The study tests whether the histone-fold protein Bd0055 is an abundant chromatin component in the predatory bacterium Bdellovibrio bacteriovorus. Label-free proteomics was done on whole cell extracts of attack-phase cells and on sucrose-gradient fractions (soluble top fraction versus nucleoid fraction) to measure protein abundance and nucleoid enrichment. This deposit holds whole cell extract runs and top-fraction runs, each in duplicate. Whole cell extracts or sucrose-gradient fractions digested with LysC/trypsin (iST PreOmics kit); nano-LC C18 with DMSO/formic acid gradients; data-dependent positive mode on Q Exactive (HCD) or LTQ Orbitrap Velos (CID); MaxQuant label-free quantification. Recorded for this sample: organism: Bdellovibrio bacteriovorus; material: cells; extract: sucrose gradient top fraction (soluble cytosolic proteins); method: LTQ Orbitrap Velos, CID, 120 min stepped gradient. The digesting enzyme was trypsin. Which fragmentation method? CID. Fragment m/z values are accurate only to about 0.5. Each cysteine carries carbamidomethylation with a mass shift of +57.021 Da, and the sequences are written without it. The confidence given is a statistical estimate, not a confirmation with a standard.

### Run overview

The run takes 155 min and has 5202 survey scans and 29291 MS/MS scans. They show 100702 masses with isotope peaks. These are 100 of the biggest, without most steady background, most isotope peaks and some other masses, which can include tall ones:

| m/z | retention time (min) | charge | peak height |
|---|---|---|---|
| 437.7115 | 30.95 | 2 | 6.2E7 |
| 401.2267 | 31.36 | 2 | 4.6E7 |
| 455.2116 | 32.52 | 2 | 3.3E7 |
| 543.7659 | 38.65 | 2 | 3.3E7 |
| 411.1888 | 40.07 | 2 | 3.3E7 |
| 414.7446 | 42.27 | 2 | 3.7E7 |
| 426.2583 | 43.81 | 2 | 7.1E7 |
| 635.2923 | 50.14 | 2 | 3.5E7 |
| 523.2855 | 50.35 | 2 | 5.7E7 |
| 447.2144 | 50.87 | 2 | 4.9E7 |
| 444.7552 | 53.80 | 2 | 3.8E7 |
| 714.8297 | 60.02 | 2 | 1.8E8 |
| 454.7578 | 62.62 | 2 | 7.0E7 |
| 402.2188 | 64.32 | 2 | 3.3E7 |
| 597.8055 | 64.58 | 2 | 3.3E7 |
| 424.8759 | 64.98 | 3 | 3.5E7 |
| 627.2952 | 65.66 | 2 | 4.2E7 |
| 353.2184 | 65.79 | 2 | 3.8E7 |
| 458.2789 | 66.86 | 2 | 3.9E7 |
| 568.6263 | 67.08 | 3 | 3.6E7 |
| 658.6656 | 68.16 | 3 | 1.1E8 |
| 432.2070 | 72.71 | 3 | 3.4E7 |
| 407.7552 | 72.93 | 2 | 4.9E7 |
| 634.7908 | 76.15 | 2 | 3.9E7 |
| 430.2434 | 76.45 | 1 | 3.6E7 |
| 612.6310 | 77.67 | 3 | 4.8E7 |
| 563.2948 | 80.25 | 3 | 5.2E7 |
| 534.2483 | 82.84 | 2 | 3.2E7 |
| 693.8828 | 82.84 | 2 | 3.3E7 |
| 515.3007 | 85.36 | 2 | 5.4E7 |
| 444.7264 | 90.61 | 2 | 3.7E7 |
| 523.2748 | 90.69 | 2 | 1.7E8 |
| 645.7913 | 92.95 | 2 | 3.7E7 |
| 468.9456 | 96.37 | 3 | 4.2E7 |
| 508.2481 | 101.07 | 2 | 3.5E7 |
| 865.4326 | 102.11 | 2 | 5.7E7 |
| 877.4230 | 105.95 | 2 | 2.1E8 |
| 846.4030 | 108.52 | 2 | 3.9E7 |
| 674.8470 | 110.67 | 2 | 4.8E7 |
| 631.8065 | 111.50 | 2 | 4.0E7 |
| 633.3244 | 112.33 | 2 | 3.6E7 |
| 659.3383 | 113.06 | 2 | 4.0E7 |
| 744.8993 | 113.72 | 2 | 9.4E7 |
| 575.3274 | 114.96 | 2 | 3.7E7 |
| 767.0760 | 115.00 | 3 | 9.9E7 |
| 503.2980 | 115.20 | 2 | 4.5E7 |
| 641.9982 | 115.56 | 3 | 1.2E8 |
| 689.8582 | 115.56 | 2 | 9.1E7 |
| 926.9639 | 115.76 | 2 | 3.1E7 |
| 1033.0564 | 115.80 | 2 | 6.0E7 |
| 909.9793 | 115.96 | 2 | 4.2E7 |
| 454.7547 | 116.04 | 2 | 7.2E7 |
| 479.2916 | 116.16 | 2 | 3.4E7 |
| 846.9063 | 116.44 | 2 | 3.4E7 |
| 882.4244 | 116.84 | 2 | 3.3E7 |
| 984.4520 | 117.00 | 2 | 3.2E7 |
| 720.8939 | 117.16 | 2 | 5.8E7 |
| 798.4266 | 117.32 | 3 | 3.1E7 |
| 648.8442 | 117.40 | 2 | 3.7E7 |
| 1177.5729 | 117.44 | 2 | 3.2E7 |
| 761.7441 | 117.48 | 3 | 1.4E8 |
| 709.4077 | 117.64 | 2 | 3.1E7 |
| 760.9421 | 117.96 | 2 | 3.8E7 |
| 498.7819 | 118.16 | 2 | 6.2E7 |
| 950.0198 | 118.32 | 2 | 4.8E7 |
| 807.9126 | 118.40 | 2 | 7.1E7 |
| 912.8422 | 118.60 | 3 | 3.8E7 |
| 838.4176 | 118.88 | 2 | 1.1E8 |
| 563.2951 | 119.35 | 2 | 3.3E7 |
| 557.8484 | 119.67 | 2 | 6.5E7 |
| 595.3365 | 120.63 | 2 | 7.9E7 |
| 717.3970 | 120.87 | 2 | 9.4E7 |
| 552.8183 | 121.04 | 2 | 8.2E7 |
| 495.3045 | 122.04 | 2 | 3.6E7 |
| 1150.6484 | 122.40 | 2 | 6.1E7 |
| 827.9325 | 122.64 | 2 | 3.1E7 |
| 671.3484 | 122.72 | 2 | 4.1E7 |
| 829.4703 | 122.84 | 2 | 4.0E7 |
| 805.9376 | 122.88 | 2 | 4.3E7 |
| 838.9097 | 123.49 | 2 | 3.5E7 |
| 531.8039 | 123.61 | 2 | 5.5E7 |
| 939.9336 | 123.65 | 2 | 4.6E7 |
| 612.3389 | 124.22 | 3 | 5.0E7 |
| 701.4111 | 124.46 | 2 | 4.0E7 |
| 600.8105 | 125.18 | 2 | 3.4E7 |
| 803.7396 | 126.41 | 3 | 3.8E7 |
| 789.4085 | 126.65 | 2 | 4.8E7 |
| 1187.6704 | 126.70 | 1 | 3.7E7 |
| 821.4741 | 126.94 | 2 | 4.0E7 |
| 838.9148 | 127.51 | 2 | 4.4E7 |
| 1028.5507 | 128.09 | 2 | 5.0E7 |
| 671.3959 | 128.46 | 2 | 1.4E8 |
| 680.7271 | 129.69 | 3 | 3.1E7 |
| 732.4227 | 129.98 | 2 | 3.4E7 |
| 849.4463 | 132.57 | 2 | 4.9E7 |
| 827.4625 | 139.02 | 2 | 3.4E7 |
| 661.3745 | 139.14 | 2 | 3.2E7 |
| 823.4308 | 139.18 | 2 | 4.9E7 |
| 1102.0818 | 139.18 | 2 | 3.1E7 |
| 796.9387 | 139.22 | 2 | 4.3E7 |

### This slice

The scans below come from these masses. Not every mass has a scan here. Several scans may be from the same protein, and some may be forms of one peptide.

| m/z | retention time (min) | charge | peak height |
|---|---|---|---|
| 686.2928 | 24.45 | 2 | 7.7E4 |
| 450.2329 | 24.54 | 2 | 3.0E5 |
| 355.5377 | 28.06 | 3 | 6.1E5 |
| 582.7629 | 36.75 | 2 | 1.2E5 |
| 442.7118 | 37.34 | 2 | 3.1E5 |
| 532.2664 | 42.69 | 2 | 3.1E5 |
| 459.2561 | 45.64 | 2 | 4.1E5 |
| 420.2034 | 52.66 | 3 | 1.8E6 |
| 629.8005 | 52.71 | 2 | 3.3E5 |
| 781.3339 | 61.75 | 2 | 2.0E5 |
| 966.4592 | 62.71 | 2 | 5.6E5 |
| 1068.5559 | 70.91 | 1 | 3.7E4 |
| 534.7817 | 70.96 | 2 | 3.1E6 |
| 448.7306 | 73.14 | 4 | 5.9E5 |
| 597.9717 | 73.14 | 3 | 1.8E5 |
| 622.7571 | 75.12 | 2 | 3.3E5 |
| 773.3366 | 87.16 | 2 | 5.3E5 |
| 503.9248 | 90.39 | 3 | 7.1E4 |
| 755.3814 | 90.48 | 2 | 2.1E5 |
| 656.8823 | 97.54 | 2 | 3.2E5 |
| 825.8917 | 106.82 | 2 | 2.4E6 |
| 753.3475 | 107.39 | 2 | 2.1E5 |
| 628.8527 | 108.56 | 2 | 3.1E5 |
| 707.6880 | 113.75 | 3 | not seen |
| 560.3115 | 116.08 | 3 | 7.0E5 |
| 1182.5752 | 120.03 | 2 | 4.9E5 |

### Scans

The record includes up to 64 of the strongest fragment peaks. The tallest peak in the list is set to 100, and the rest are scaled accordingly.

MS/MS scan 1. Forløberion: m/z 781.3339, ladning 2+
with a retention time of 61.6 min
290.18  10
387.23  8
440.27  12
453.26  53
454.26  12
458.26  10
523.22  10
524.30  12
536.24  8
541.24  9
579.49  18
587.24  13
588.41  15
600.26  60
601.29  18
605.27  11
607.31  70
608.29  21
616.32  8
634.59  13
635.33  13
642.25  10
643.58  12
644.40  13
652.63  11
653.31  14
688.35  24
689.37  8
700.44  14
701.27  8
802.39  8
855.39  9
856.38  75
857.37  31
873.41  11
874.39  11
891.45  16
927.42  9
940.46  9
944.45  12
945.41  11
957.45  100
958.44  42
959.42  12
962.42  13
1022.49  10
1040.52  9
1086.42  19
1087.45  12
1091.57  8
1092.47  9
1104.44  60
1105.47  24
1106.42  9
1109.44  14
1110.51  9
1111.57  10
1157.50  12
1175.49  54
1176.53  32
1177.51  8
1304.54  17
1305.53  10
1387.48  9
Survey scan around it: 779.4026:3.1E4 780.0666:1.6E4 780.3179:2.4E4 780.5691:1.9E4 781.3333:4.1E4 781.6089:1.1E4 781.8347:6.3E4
Proposed peptide: GSIEAM[+15.9949]TNAAM[+15.9949]YDR [confident]
Explained peaks: 957.45 y8; 856.38 y7; 600.26 y4; 1104.44 y9; 1175.49 y10; 453.26 y3; 958.44 y8 iso1; 1176.53 y10 iso1; 857.37 y7 iso1; 688.35 b7-H2O; 1105.47 y9 iso1; 1086.42 y9-H2O; 601.29 y4 iso1; 1304.54 y11; 891.45 b9; 588.41 y10++; 1109.44 b11; 587.24 b6-H2O; 962.42 b10; 440.27 b5-H2O; 944.45 b10-H2O; 1157.50 y10-H2O; 454.26 y3 iso1; 605.27 b6; 873.41 b9-H2O; 290.18 y2; 458.26 b5; 1305.53 y11 iso1; 1110.51 b11 iso1; 1092.47 b11-NH3; 1387.48 b13; 689.37 b7-H2O iso1; 802.39 b8-H2O; 387.23 b4

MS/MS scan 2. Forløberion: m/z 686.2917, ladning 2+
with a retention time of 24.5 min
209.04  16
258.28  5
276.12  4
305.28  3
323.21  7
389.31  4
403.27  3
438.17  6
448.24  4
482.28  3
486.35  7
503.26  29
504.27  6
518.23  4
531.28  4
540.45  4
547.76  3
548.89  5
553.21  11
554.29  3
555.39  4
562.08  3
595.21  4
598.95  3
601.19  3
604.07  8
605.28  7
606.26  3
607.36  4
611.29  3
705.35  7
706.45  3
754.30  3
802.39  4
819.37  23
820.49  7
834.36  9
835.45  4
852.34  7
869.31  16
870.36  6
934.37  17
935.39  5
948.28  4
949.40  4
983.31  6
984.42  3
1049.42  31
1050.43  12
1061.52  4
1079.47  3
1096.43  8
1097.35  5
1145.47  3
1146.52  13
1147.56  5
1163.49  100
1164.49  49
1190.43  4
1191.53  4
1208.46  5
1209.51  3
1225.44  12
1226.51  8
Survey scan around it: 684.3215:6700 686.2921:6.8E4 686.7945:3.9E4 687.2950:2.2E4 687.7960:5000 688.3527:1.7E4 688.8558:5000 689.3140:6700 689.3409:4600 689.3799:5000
Proposed peptide: AHNDDNSDNLEK [confident]
Explained peaks: 1163.49 y10; 1164.49 y10 iso1; 1049.42 y9; 503.26 y4; 819.37 y7; 934.37 y8; 209.04 b2; 869.31 b8; 1146.52 y10-NH3; 1050.43 y9 iso1; 1225.44 b11; 553.21 b5; 1226.51 b11 iso1; 1096.43 b10; 705.35 y6; 852.34 b8-NH3; 323.21 b3; 820.49 y7 iso1; 983.31 b9; 438.17 b4; 504.27 y4 iso1; 870.36 b8 iso1; 935.39 y8 iso1; 1097.35 b10 iso1; 1208.46 b11-NH3; 1147.56 y10-NH3 iso1; 276.12 y2; 389.31 y3; 802.39 y7-NH3; 601.19 y5-NH3; 554.29 b5 iso1; 706.45 y6 iso1; 754.30 b7; 1145.47 y10-H2O; 305.28 b3-H2O; 984.42 b9 iso1; 1209.51 b11-NH3 iso1; 1079.47 b10-NH3

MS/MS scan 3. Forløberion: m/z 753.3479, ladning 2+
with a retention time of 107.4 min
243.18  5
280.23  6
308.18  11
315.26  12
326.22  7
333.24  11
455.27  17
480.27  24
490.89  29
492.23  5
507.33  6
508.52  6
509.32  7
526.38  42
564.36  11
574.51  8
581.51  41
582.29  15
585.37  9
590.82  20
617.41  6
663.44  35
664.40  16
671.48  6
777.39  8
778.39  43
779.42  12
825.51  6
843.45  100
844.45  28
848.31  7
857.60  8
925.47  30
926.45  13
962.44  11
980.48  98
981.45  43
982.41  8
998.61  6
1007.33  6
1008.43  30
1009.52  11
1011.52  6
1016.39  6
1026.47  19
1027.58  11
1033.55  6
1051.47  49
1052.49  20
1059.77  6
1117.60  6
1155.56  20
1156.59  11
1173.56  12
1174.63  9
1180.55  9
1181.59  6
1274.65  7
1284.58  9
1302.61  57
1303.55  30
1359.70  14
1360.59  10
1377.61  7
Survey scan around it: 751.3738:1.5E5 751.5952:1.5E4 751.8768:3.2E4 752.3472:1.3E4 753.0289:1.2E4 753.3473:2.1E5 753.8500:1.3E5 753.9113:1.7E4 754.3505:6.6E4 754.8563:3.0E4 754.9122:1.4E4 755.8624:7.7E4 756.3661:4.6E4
Proposed peptide: [-17.0265]-QTIEAHDFTFEGK [confident]
Explained peaks: 843.45 y7; 980.48 y8; 1302.61 b11; 1051.47 y9; 778.39 b7; 981.45 y8 iso1; 526.38 b5 or y9++; 581.51 y5; 663.44 b6; 925.47 b8; 1303.55 b11 iso1; 1008.43 b9-H2O; 490.89 y8++; 844.45 y7 iso1; 480.27 y4; 590.82 y10++; 1155.56 b10-H2O; 1052.49 y9 iso1; 1026.47 b9; 455.27 b4; 664.40 b6 iso1; 1359.70 b12; 926.45 b8 iso1; 1173.56 b10; 779.42 b7 iso1; 315.26 y3-H2O; 1027.58 b9 iso1; 962.44 y8-H2O; 333.24 y3; 308.18 b3-H2O; 564.36 y5-NH3; 1360.59 b12 iso1; 1284.58 b11-H2O; 1174.63 b10 iso1; 1180.55 y10; 1377.61 y12-NH3; 1274.65 a11; 509.32 b5-NH3; 326.22 b3; 825.51 y7-H2O; 1181.59 y10 iso1; 1033.55 y9-H2O; 998.61 a9

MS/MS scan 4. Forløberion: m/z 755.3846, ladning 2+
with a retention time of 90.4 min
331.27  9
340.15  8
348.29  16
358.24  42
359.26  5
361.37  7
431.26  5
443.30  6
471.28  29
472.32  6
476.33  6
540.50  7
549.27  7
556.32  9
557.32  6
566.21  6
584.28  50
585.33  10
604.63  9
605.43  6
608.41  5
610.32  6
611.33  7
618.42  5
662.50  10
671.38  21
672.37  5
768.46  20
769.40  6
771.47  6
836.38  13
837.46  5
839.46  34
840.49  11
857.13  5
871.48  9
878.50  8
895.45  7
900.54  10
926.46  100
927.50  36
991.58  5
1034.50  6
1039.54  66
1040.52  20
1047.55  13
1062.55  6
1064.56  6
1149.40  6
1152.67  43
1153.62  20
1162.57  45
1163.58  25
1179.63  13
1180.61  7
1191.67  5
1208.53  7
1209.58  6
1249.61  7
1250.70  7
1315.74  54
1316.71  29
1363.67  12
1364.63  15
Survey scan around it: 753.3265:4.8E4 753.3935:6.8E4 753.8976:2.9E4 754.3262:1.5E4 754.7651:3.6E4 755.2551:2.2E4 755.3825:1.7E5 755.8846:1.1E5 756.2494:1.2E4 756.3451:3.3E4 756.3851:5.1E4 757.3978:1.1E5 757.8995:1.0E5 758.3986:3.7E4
Proposed peptide: GHYLLSAEYDTLK [confident]
Explained peaks: 926.46 y8; 1039.54 y9; 1315.74 y11; 584.28 b5; 1152.67 y10; 358.24 b3; 927.50 y8 iso1; 839.46 y7; 471.28 b4; 1316.71 y11 iso1; 671.38 b6; 1153.62 y10 iso1; 768.46 y6; 1040.52 y9 iso1; 1363.67 b12; 840.49 y7 iso1; 585.33 b5 iso1; 556.32 a5; 871.48 b8; 340.15 b3-H2O; 361.37 y3; 443.30 a4; 1034.50 b9; 769.40 y6 iso1; 472.32 b4 iso1; 476.33 y4; 672.37 b6 iso1; 359.26 b3 iso1

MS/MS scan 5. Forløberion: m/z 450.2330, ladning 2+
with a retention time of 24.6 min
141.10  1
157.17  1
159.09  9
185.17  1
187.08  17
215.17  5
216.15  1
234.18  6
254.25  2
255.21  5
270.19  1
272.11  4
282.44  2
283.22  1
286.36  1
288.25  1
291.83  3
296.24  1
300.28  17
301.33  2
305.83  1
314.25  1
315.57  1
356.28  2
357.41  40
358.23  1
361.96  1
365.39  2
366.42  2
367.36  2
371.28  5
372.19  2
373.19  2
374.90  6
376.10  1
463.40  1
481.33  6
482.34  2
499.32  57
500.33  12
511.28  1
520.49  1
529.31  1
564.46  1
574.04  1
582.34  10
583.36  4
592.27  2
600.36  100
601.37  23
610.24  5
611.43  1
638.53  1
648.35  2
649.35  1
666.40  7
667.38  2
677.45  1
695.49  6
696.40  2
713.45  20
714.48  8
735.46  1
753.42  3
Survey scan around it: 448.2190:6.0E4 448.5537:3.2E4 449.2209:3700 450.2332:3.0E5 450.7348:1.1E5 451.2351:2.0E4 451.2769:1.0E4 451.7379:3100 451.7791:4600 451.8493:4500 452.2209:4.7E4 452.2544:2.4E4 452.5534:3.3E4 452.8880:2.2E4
Proposed peptide: DALTGAHSK [confident]
Explained peaks: 600.36 y6; 499.32 y5; 357.41 y7++; 601.37 y6 iso1; 713.45 y7; 187.08 b2; 300.28 b3; 500.33 y5 iso1; 582.34 y6-H2O; 159.09 a2; 714.48 y7 iso1; 666.40 b7; 481.33 y5-H2O; 695.49 y7-H2O; 234.18 y2; 371.28 y3; 753.42 b8; 648.35 b7-H2O; 667.38 b7 iso1; 482.34 y5-H2O iso1; 649.35 b7-H2O iso1

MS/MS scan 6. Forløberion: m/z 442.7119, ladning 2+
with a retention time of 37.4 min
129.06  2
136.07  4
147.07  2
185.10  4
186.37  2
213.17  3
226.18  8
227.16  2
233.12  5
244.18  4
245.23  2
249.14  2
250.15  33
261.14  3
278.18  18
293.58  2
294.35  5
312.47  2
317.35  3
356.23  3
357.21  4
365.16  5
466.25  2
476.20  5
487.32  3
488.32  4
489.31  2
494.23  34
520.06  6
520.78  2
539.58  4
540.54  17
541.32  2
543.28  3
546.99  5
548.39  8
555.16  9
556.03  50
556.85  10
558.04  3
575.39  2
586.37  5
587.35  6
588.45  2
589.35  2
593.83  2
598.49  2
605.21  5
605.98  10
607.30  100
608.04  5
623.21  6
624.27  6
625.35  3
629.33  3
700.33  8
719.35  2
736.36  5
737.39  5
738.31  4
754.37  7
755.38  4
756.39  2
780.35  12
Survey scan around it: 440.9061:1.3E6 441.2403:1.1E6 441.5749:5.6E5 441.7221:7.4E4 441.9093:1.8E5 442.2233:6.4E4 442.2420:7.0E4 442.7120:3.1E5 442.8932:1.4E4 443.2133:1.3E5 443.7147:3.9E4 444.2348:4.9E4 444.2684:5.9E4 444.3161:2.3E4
Proposed peptide: NYIEAM[+15.9949]K [probable]
Explained peaks: 607.30 y5; 494.23 y4; 250.15 a2; 278.18 b2; 476.20 y4-H2O; 365.16 y3; 136.07 Y immonium; 261.14 b2-NH3; 129.06 y1-H2O; 147.07 y1

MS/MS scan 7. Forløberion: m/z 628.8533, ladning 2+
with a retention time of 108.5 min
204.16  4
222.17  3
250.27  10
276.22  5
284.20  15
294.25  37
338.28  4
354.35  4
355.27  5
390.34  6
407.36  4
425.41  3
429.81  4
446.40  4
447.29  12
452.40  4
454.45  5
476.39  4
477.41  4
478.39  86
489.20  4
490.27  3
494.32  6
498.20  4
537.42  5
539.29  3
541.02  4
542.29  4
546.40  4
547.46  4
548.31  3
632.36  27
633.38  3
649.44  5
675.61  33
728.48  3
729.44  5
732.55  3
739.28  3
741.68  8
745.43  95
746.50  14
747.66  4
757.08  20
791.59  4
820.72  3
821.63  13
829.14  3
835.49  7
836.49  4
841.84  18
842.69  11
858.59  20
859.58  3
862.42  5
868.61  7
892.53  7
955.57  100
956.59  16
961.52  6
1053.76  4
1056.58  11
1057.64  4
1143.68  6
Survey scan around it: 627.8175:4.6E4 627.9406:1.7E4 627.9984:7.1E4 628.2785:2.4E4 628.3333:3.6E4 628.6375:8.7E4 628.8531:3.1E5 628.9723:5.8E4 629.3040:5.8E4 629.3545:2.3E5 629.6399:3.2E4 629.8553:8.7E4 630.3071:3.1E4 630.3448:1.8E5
Proposed peptide: ISTPILNAGWGK [confident]
Explained peaks: 955.57 y9; 745.43 y7; 478.39 y9++; 632.36 y6; 858.59 y8; 956.59 y9 iso1; 284.20 b3-H2O; 746.50 y7 iso1; 447.29 y4; 1056.58 y10; 1143.68 y11; 494.32 b5-H2O; 390.34 y3; 1057.64 y10 iso1; 1053.76 b10; 429.81 y8++; 204.16 y2; 859.58 y8 iso1; 633.38 y6 iso1; 728.48 y7-NH3

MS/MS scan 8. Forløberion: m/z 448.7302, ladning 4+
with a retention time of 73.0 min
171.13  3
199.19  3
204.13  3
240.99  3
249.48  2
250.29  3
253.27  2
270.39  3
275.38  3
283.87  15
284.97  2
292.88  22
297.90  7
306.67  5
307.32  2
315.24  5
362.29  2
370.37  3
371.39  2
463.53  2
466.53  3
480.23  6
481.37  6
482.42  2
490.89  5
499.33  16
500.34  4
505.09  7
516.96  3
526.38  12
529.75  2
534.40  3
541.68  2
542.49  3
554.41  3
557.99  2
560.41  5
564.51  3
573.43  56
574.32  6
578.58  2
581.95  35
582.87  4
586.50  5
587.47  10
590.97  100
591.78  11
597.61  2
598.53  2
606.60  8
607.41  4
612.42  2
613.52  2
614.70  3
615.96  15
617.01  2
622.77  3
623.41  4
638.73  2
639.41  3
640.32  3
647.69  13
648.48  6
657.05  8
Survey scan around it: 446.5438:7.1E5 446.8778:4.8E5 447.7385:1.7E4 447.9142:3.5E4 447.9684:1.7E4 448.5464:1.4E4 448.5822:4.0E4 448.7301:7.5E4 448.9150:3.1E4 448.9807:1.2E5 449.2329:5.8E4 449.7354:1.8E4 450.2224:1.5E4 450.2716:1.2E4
Proposed peptide: IRQTIEAHDFTFEGK [confident]
Explained peaks: 590.97 y10++; 581.95 y10-H2O++; 499.33 b4; 647.69 y11++ or b11-H2O++; 526.38 y9++; 606.60 b10++; 480.23 y4; 500.34 b4 iso1; 204.13 y2

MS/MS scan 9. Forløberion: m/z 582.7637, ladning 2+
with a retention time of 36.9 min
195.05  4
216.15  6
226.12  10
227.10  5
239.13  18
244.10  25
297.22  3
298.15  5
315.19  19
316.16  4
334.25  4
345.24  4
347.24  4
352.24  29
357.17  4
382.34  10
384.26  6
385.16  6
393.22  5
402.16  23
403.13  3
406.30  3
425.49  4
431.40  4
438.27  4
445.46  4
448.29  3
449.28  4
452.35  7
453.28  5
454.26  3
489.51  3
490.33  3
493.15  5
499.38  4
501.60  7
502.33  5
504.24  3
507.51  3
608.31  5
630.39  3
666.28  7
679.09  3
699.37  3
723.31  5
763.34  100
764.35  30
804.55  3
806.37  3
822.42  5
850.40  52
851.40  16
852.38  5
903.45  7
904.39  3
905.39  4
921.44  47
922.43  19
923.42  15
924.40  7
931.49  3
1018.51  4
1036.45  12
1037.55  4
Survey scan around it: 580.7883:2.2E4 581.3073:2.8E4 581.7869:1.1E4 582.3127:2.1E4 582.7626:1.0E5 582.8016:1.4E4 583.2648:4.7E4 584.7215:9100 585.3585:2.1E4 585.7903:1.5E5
Proposed peptide: NEASPGM[+15.9949]DSLK [confident]
Explained peaks: 763.34 y7; 850.40 y8; 921.44 y9; 764.35 y7 iso1; 244.10 b2; 402.16 b4; 315.19 b3; 922.43 y9 iso1; 851.40 y8 iso1; 382.34 y7++; 226.12 b2-H2O; 903.45 y9-H2O; 666.28 y6; 385.16 b4-NH3; 216.15 a2; 298.15 b3-NH3; 347.24 y3; 905.39 b9; 1018.51 b10; 297.22 b3-H2O; 403.13 b4 iso1

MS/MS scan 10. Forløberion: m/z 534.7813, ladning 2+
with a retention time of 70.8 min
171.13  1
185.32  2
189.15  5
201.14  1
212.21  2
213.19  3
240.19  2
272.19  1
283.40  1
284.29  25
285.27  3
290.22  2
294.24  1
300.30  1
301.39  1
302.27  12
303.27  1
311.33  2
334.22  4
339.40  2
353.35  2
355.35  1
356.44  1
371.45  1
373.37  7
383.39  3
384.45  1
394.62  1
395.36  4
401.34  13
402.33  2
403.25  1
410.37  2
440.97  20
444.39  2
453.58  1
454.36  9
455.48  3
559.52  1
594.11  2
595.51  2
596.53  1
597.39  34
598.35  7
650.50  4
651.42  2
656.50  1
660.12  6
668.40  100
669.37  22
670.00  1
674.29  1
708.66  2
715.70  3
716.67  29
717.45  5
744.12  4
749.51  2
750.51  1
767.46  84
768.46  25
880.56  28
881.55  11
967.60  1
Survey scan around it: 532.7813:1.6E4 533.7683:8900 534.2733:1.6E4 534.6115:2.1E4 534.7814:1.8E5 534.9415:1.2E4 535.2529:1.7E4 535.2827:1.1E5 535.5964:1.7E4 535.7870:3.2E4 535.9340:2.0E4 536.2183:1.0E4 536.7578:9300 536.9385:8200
Proposed peptide: TSIVASDTFK [confident]
Explained peaks: 668.40 y6; 767.46 y7; 597.39 y5; 880.56 y8; 768.46 y7 iso1; 284.29 b3-H2O; 669.37 y6 iso1; 440.97 y8++; 401.34 b4; 302.27 b3; 881.55 y8 iso1; 454.36 b5-H2O; 598.35 y5 iso1; 373.37 a4; 189.15 b2; 650.50 y6-H2O; 395.36 y3; 383.39 b4-H2O; 455.48 b5-H2O iso1; 444.39 a5; 749.51 y7-H2O; 402.33 b4 iso1

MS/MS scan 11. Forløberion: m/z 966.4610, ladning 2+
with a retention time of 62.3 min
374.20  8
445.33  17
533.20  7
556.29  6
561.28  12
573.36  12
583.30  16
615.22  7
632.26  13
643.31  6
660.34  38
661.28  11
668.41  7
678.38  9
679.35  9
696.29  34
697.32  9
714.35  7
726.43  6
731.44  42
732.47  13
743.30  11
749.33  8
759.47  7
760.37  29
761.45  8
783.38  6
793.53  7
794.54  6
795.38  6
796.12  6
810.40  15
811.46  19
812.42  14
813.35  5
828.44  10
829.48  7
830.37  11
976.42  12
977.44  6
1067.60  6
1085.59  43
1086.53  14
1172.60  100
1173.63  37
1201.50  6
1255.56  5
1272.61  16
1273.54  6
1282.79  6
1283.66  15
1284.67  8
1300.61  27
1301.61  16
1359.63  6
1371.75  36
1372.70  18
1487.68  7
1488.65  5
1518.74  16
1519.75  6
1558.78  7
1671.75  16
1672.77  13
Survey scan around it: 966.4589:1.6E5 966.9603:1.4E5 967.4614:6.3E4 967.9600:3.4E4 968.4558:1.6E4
Proposed peptide: NIDAM[+15.9949]AQSEPQASQAINK [confident]
Explained peaks: 1172.60 y11; 1085.59 y10; 731.44 y7; 660.34 y6; 1173.63 y11 iso1; 1371.75 y13; 760.37 b7; 1300.61 y12; 1372.70 y13 iso1; 445.33 y4; 1272.61 b12; 1671.75 b16; 1518.74 y14; 1301.61 y12 iso1; 1283.66 y12-NH3; 1086.53 y10 iso1; 1672.77 b16 iso1; 732.47 y7 iso1; 632.26 b6; 976.42 b9; 561.28 b5; 573.36 y5; 743.30 b7-NH3; 830.37 b8-NH3; 661.28 y6 iso1; 374.20 y3; 1284.67 y12-NH3 iso1; 761.45 b7 iso1; 533.20 a5; 714.35 y7-NH3; 1487.68 b14; 1558.78 b15; 615.22 b6-NH3; 1201.50 b11; 1519.75 y14 iso1; 1359.63 b13; 1067.60 y10-H2O; 1282.79 y12-H2O; 1273.54 b12 iso1; 977.44 b9 iso1; 556.29 y5-NH3; 643.31 y6-NH3; 1255.56 b12-NH3; 1488.65 b14 iso1

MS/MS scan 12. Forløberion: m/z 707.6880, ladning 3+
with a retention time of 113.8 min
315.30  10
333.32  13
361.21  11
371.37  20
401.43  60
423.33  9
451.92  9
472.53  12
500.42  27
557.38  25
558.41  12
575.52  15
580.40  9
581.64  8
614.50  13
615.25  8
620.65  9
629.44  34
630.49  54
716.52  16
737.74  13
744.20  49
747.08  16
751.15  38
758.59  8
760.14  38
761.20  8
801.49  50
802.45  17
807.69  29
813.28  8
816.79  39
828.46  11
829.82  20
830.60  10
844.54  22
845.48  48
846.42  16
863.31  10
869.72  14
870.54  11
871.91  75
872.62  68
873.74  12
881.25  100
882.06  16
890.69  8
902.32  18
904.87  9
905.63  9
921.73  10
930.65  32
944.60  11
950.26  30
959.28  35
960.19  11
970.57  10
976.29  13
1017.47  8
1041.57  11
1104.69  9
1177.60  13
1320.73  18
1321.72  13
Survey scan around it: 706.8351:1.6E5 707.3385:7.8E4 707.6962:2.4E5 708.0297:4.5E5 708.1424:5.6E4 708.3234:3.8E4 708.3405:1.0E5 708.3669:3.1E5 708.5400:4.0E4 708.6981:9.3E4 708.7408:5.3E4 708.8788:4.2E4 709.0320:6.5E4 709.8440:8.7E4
Proposed peptide: GFGVELLKPYDTPM[+15.9949]GEPVR [probable]
Explained peaks: 881.25 y15++; 401.43 y7++; 630.49 y11-H2O++; 801.49 y7; 816.79 y14++; 760.14 y13++; 959.28 y17++; 930.65 y16++; 500.42 y4; 557.38 y5; 844.54 b8; 371.37 y3; 1320.73 b12; 802.45 y7 iso1; 716.52 b7; 1321.72 b12 iso1; 558.41 y5 iso1; 361.21 b4; 921.73 y16-H2O++; 1104.69 b10; 451.92 y8++; 1017.47 y9

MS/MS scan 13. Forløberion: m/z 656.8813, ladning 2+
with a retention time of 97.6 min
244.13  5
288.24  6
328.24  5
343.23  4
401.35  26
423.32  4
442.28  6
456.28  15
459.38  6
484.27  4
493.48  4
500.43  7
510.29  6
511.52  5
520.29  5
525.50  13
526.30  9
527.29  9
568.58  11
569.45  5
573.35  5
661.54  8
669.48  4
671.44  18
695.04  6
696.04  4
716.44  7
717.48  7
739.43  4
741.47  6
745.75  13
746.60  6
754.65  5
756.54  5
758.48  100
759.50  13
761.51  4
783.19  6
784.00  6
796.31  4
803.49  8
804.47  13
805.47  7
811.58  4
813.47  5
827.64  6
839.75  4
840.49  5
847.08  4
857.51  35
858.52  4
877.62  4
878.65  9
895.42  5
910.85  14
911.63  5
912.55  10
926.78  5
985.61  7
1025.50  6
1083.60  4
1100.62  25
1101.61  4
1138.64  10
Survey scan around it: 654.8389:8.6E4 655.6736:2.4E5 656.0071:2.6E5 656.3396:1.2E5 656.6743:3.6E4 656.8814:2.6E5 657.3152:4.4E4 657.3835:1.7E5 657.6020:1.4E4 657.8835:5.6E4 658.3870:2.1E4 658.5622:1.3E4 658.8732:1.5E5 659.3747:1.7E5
Proposed peptide: VLDQVSNGVLIR [confident]
Explained peaks: 758.48 y7; 857.51 y8; 401.35 y3; 1100.62 y10; 671.44 y6; 456.28 b4; 759.50 y7 iso1; 1138.64 b11; 912.55 b9; 500.43 y4; 985.61 y9; 741.47 y7-NH3; 288.24 y2; 1025.50 b10; 813.47 b8; 756.54 b7; 840.49 y8-NH3; 895.42 b9-NH3; 328.24 b3; 1101.61 y10 iso1; 858.52 y8 iso1; 1083.60 y10-NH3; 739.43 b7-NH3

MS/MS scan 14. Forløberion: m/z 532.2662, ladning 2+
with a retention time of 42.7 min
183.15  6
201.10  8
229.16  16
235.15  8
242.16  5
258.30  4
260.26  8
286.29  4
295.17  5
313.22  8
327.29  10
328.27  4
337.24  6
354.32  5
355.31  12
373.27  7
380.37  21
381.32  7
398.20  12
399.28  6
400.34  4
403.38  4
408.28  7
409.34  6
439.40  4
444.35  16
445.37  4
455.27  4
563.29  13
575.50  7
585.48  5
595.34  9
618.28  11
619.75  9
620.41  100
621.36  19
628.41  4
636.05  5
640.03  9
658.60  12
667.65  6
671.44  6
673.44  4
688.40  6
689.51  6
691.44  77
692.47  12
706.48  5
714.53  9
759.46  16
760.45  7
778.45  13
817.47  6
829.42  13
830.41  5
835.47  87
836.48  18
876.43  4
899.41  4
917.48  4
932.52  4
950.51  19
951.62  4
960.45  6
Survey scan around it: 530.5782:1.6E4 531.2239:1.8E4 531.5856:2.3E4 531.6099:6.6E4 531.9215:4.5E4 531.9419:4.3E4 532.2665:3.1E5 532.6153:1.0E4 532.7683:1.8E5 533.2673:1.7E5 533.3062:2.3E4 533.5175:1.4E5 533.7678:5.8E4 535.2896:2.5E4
Proposed peptide: LDGSAGSSLEK [confident]
Explained peaks: 620.41 y6; 835.47 y9; 691.44 y7; 621.36 y6 iso1; 950.51 y10; 836.48 y9 iso1; 444.35 b5; 229.16 b2; 778.45 y8; 563.29 y5; 355.31 b4-H2O; 692.47 y7 iso1; 201.10 a2; 373.27 b4; 817.47 y9-H2O; 951.62 y10 iso1; 286.29 b3; 899.41 b10-H2O; 917.48 b10; 673.44 y7-H2O; 932.52 y10-H2O; 445.37 b5 iso1

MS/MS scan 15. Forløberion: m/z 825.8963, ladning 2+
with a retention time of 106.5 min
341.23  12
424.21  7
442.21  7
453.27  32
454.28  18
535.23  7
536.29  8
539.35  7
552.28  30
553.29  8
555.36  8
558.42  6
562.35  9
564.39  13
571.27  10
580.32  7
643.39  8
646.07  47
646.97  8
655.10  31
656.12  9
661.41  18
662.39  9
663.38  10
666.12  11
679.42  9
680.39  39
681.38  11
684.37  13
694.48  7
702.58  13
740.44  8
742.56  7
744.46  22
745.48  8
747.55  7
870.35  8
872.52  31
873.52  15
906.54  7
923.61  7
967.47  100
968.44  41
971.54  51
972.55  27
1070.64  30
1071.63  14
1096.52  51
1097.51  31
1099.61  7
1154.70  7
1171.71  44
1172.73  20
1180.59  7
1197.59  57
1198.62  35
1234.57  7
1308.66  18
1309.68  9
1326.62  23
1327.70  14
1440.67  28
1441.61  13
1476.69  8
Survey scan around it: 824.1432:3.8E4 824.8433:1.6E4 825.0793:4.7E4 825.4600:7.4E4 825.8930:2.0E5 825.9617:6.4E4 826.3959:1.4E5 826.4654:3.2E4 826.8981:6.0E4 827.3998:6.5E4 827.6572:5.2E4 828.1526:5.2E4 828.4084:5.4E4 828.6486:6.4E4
Proposed peptide: LPNETEWTQVYDR [probable]
Explained peaks: 967.47 y7; 1197.59 y9; 1096.52 y8; 971.54 b8; 968.44 y7 iso1; 680.39 y5; 453.27 y3; 1097.51 y8 iso1; 552.28 y4; 1440.67 y11; 972.55 b8 iso1; 1326.62 y10; 454.28 b4; 1308.66 y10-H2O; 1327.70 y10 iso1; 1441.61 y11 iso1; 684.37 b6; 681.38 y5 iso1; 663.38 y5-NH3; 1309.68 y10-H2O iso1; 553.29 y4 iso1; 555.36 b5; 870.35 b7; 1476.69 b12; 1099.61 b9; 535.23 y4-NH3

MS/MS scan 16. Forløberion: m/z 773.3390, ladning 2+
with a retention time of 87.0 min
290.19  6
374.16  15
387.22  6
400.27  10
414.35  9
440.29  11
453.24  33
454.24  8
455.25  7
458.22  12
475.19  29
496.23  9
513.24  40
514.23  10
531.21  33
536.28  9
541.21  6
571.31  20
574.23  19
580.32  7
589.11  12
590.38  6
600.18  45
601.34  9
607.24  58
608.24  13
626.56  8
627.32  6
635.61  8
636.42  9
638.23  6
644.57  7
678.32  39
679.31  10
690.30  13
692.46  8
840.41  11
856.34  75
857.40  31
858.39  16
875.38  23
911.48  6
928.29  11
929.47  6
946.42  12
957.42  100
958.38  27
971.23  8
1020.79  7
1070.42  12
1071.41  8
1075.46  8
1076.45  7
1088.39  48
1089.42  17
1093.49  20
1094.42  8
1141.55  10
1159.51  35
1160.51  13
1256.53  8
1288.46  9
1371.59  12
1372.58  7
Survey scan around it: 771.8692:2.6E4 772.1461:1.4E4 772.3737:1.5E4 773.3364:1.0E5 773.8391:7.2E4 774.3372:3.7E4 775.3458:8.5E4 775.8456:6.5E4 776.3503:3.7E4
Relative to scan 1, this peptide measures about 15.99 Da lighter. The peaks in common include that scan's b4, b5, y2, y3, y4, y7 and y8. Shifted by that mass: scan 1's b6 to 589.11, b9 to 875.38, b10 to 946.42, b11 to 1093.49, b13 to 1371.59.
Proposed peptide: GSIEAMTNAAM[+15.9949]YDR [confident]
Explained peaks: 957.42 y8; 856.34 y7; 1088.39 y9; 600.18 y4; 1159.51 y10; 453.24 y3; 857.40 y7 iso1; 958.38 y8 iso1; 875.38 b9; 571.31 b6-H2O or y10-H2O++; 1093.49 b11; 1089.42 y9 iso1; 1160.51 y10 iso1; 690.30 b7; 946.42 b10; 458.22 b5; 1070.42 y9-H2O; 589.11 b6; 1371.59 b13; 440.29 b5-H2O; 1141.55 y10-H2O; 1288.46 y11; 601.34 y4 iso1; 454.24 y3 iso1; 692.46 y12-H2O++; 1075.46 b11-H2O; 1256.53 b12; 1094.42 b11 iso1; 580.32 y10++; 1372.58 b13 iso1; 387.22 b4; 290.19 y2

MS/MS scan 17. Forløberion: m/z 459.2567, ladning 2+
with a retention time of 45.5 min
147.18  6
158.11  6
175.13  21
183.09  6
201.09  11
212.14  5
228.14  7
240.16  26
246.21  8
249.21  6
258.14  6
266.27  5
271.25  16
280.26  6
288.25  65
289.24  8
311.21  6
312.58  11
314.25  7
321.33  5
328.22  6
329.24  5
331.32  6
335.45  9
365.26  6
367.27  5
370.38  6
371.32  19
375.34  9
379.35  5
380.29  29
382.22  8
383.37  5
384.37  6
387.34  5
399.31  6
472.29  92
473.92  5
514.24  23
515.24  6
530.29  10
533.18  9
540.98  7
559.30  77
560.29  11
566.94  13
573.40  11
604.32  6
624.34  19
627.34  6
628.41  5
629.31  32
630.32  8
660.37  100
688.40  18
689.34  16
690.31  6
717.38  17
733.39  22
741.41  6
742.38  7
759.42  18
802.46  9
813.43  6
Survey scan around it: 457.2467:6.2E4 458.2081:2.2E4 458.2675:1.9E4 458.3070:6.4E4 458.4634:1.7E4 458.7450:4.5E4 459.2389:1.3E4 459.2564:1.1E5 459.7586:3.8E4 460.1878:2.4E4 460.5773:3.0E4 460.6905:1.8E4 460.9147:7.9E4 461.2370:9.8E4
Proposed peptide: GTVTSPSLR [confident]
Explained peaks: 660.37 y6; 472.29 y4; 559.30 y5; 288.25 y2; 380.29 y7++; 240.16 b3-H2O; 175.13 y1; 759.42 y7; 271.25 y2-NH3 or y5-H2O++; 560.29 y5 iso1; 375.34 y3; 630.32 b7; 742.38 y7-NH3; 158.11 y1-NH3; 258.14 b3; 280.26 y5++; 741.41 y7-H2O

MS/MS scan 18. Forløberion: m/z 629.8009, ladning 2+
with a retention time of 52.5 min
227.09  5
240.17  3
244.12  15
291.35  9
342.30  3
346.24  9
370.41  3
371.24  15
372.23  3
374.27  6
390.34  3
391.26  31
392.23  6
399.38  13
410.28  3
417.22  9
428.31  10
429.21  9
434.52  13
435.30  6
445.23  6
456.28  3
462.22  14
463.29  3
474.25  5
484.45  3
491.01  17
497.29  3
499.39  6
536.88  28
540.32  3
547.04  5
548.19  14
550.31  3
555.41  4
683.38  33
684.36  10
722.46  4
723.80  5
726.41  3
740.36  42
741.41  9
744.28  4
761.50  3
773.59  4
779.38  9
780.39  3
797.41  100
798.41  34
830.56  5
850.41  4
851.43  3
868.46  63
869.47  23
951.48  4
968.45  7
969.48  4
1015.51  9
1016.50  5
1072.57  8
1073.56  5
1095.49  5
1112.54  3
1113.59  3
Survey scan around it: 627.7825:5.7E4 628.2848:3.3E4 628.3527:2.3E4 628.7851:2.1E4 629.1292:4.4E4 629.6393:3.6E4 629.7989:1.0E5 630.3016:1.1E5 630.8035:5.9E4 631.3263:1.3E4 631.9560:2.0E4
Proposed peptide: WGFAGGPASHGSK [confident]
Explained peaks: 797.41 y9; 868.46 y10; 740.36 y8; 798.41 y9 iso1; 683.38 y7; 391.26 b3; 536.88 y12++; 869.47 y10 iso1; 244.12 b2; 462.22 b4; 399.38 y9++; 428.31 y4; 684.36 y7 iso1; 741.41 y8 iso1; 1015.51 y11; 291.35 y3; 779.38 y9-H2O; 1072.57 y12; 968.45 b10; 392.23 b3 iso1; 1016.50 y11 iso1; 1073.56 y12 iso1; 969.48 b10 iso1; 850.41 y10-H2O; 722.46 y8-H2O; 744.28 b8; 726.41 b8-H2O; 1112.54 b12; 410.28 y4-H2O; 497.29 y5-H2O; 463.29 b4 iso1; 342.30 y7++

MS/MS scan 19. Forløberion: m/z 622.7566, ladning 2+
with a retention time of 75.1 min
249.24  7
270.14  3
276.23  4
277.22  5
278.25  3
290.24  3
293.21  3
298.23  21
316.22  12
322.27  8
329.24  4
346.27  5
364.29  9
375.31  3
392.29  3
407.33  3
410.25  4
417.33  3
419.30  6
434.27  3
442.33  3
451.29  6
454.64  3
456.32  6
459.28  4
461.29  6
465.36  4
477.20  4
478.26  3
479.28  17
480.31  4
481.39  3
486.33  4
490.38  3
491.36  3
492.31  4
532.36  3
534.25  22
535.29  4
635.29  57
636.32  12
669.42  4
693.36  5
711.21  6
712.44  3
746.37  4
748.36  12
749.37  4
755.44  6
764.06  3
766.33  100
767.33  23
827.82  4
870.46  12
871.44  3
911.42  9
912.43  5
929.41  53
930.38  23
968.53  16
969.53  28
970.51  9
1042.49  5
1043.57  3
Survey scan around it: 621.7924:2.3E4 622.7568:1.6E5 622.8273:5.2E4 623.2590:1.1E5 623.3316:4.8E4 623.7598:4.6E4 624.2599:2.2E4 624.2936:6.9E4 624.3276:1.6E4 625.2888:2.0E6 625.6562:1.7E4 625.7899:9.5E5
Proposed peptide: DSLYMTDEDR [confident]
Explained peaks: 766.33 y6; 635.29 y5; 929.41 y7; 930.38 y7 iso1; 767.33 y6 iso1; 534.25 y4; 298.23 b3-H2O; 479.28 b4; 636.32 y5 iso1; 316.22 b3; 748.36 y6-H2O; 911.42 y7-H2O; 419.30 y3; 461.29 b4-H2O; 451.29 a4; 693.36 b6-H2O; 1042.49 y8; 480.31 b4 iso1; 535.29 y4 iso1; 290.24 y2; 1043.57 y8 iso1

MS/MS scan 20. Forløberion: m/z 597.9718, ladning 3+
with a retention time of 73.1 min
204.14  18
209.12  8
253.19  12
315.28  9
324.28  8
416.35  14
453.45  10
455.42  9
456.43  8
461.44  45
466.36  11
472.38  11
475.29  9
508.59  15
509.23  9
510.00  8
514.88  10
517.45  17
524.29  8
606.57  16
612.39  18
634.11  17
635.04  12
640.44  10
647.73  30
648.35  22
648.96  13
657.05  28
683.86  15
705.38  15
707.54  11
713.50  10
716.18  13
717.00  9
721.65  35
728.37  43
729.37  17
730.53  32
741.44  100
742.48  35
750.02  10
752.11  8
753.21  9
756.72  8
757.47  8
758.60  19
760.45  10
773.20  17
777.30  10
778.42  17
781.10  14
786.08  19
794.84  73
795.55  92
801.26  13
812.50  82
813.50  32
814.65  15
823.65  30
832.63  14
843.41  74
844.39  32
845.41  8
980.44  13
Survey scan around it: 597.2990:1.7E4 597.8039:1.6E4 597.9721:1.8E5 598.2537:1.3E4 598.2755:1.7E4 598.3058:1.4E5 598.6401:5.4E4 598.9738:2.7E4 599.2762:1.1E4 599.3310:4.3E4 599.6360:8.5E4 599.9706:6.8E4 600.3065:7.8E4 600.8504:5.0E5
Against scan 3, this peptide measures about 286.21 Da heavier. Recurring here: scan 3's y7 and y8. Moved by the same mass: that scan's b3 to 612.39 (b5 here), b4 to 741.44 (b6 here).
Proposed peptide: IRQTIEAHDFTFEGK [confident]
Explained peaks: 741.44 b6; 812.50 b7; 843.41 y7; 794.84 b13++; 728.37 y6; 742.48 b6 iso1; 844.39 y7 iso1; 813.50 b7 iso1; 730.53 b12++; 823.65 b14++; 657.05 b11++; 786.08 b13-H2O++; 612.39 b5; 204.14 y2; 729.37 y6 iso1; 606.57 b10++; 980.44 y8; 253.19 b2-NH3; 475.29 b8++

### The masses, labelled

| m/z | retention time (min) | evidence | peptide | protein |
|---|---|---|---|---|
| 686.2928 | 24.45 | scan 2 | AHNDDNSDNLEK | diguanylate cyclase (Q6MPU8) |
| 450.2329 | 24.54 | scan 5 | DALTGAHSK | diguanylate cyclase (Q6MPU8) |
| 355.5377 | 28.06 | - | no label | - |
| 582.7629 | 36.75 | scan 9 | NEASPGM[+15.9949]DSLK | Outer membrane protein beta-barrel domain-containing protein (Q6MM32) |
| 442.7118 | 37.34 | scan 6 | NYIEAM[+15.9949]K | Probable O-linked GlcNAc transferase (Q6MGT2) |
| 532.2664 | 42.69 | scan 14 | LDGSAGSSLEK | pyrB |
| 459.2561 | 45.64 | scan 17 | GTVTSPSLR | Cell shape determination protein CcmA (Q6MGM1) |
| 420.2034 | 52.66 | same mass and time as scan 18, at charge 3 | WGFAGGPASHGSK | rplC |
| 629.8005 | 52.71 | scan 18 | WGFAGGPASHGSK | rplC |
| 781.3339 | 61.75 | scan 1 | GSIEAM[+15.9949]TNAAM[+15.9949]YDR | diguanylate cyclase (Q6MPU8) |
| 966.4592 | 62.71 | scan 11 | NIDAM[+15.9949]AQSEPQASQAINK | ssuA |
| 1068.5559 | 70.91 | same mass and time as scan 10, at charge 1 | TSIVASDTFK | diguanylate cyclase (Q6MPU8) |
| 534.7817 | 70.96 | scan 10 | TSIVASDTFK | diguanylate cyclase (Q6MPU8) |
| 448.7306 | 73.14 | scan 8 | IRQTIEAHDFTFEGK | diguanylate cyclase (Q6MPU8) |
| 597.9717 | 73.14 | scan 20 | IRQTIEAHDFTFEGK | diguanylate cyclase (Q6MPU8) |
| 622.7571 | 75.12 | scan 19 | DSLYMTDEDR | aspG |
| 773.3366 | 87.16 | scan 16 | GSIEAMTNAAM[+15.9949]YDR | diguanylate cyclase (Q6MPU8) |
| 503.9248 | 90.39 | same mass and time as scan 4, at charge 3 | GHYLLSAEYDTLK | Outer membrane protein beta-barrel domain-containing protein (Q6MM32) |
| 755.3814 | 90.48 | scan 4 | GHYLLSAEYDTLK | Outer membrane protein beta-barrel domain-containing protein (Q6MM32) |
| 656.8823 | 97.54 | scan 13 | VLDQVSNGVLIR | pyrB |
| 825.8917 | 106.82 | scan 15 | LPNETEWTQVYDR | diguanylate cyclase (Q6MPU8) |
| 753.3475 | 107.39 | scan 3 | [-17.0265]-QTIEAHDFTFEGK | diguanylate cyclase (Q6MPU8) |
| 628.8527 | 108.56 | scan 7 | ISTPILNAGWGK | pyrB |
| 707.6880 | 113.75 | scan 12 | GFGVELLKPYDTPM[+15.9949]GEPVR | ssuA |
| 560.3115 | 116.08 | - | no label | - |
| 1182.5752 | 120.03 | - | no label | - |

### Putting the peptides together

- Scans 1, 2, 3, 5, 8, 10, 15, 16 and 20: 7 peptides of diguanylate cyclase (Bd0742, Q6MPU8). These scans cover residues 12-33, 143-156, 160-168, 260-274 and 288-300 of its 320 residues.
- Scans 4 and 9: 2 peptides of Outer membrane protein beta-barrel domain-containing protein (Bd1815, Q6MM32). These scans cover residues 108-120 and 155-165 of its 179 residues.
- Scans 7, 13 and 14: 3 peptides of Aspartate carbamoyltransferase (pyrB, Q6MPJ8). These scans cover residues 74-84, 120-131 and 277-288 of its 300 residues.
- Scans 11 and 12: 2 peptides of Putative solute-binding periplasmic protein of ABC transport (ssuA, Q6MJM3). These scans cover residues 194-230 of its 343 residues.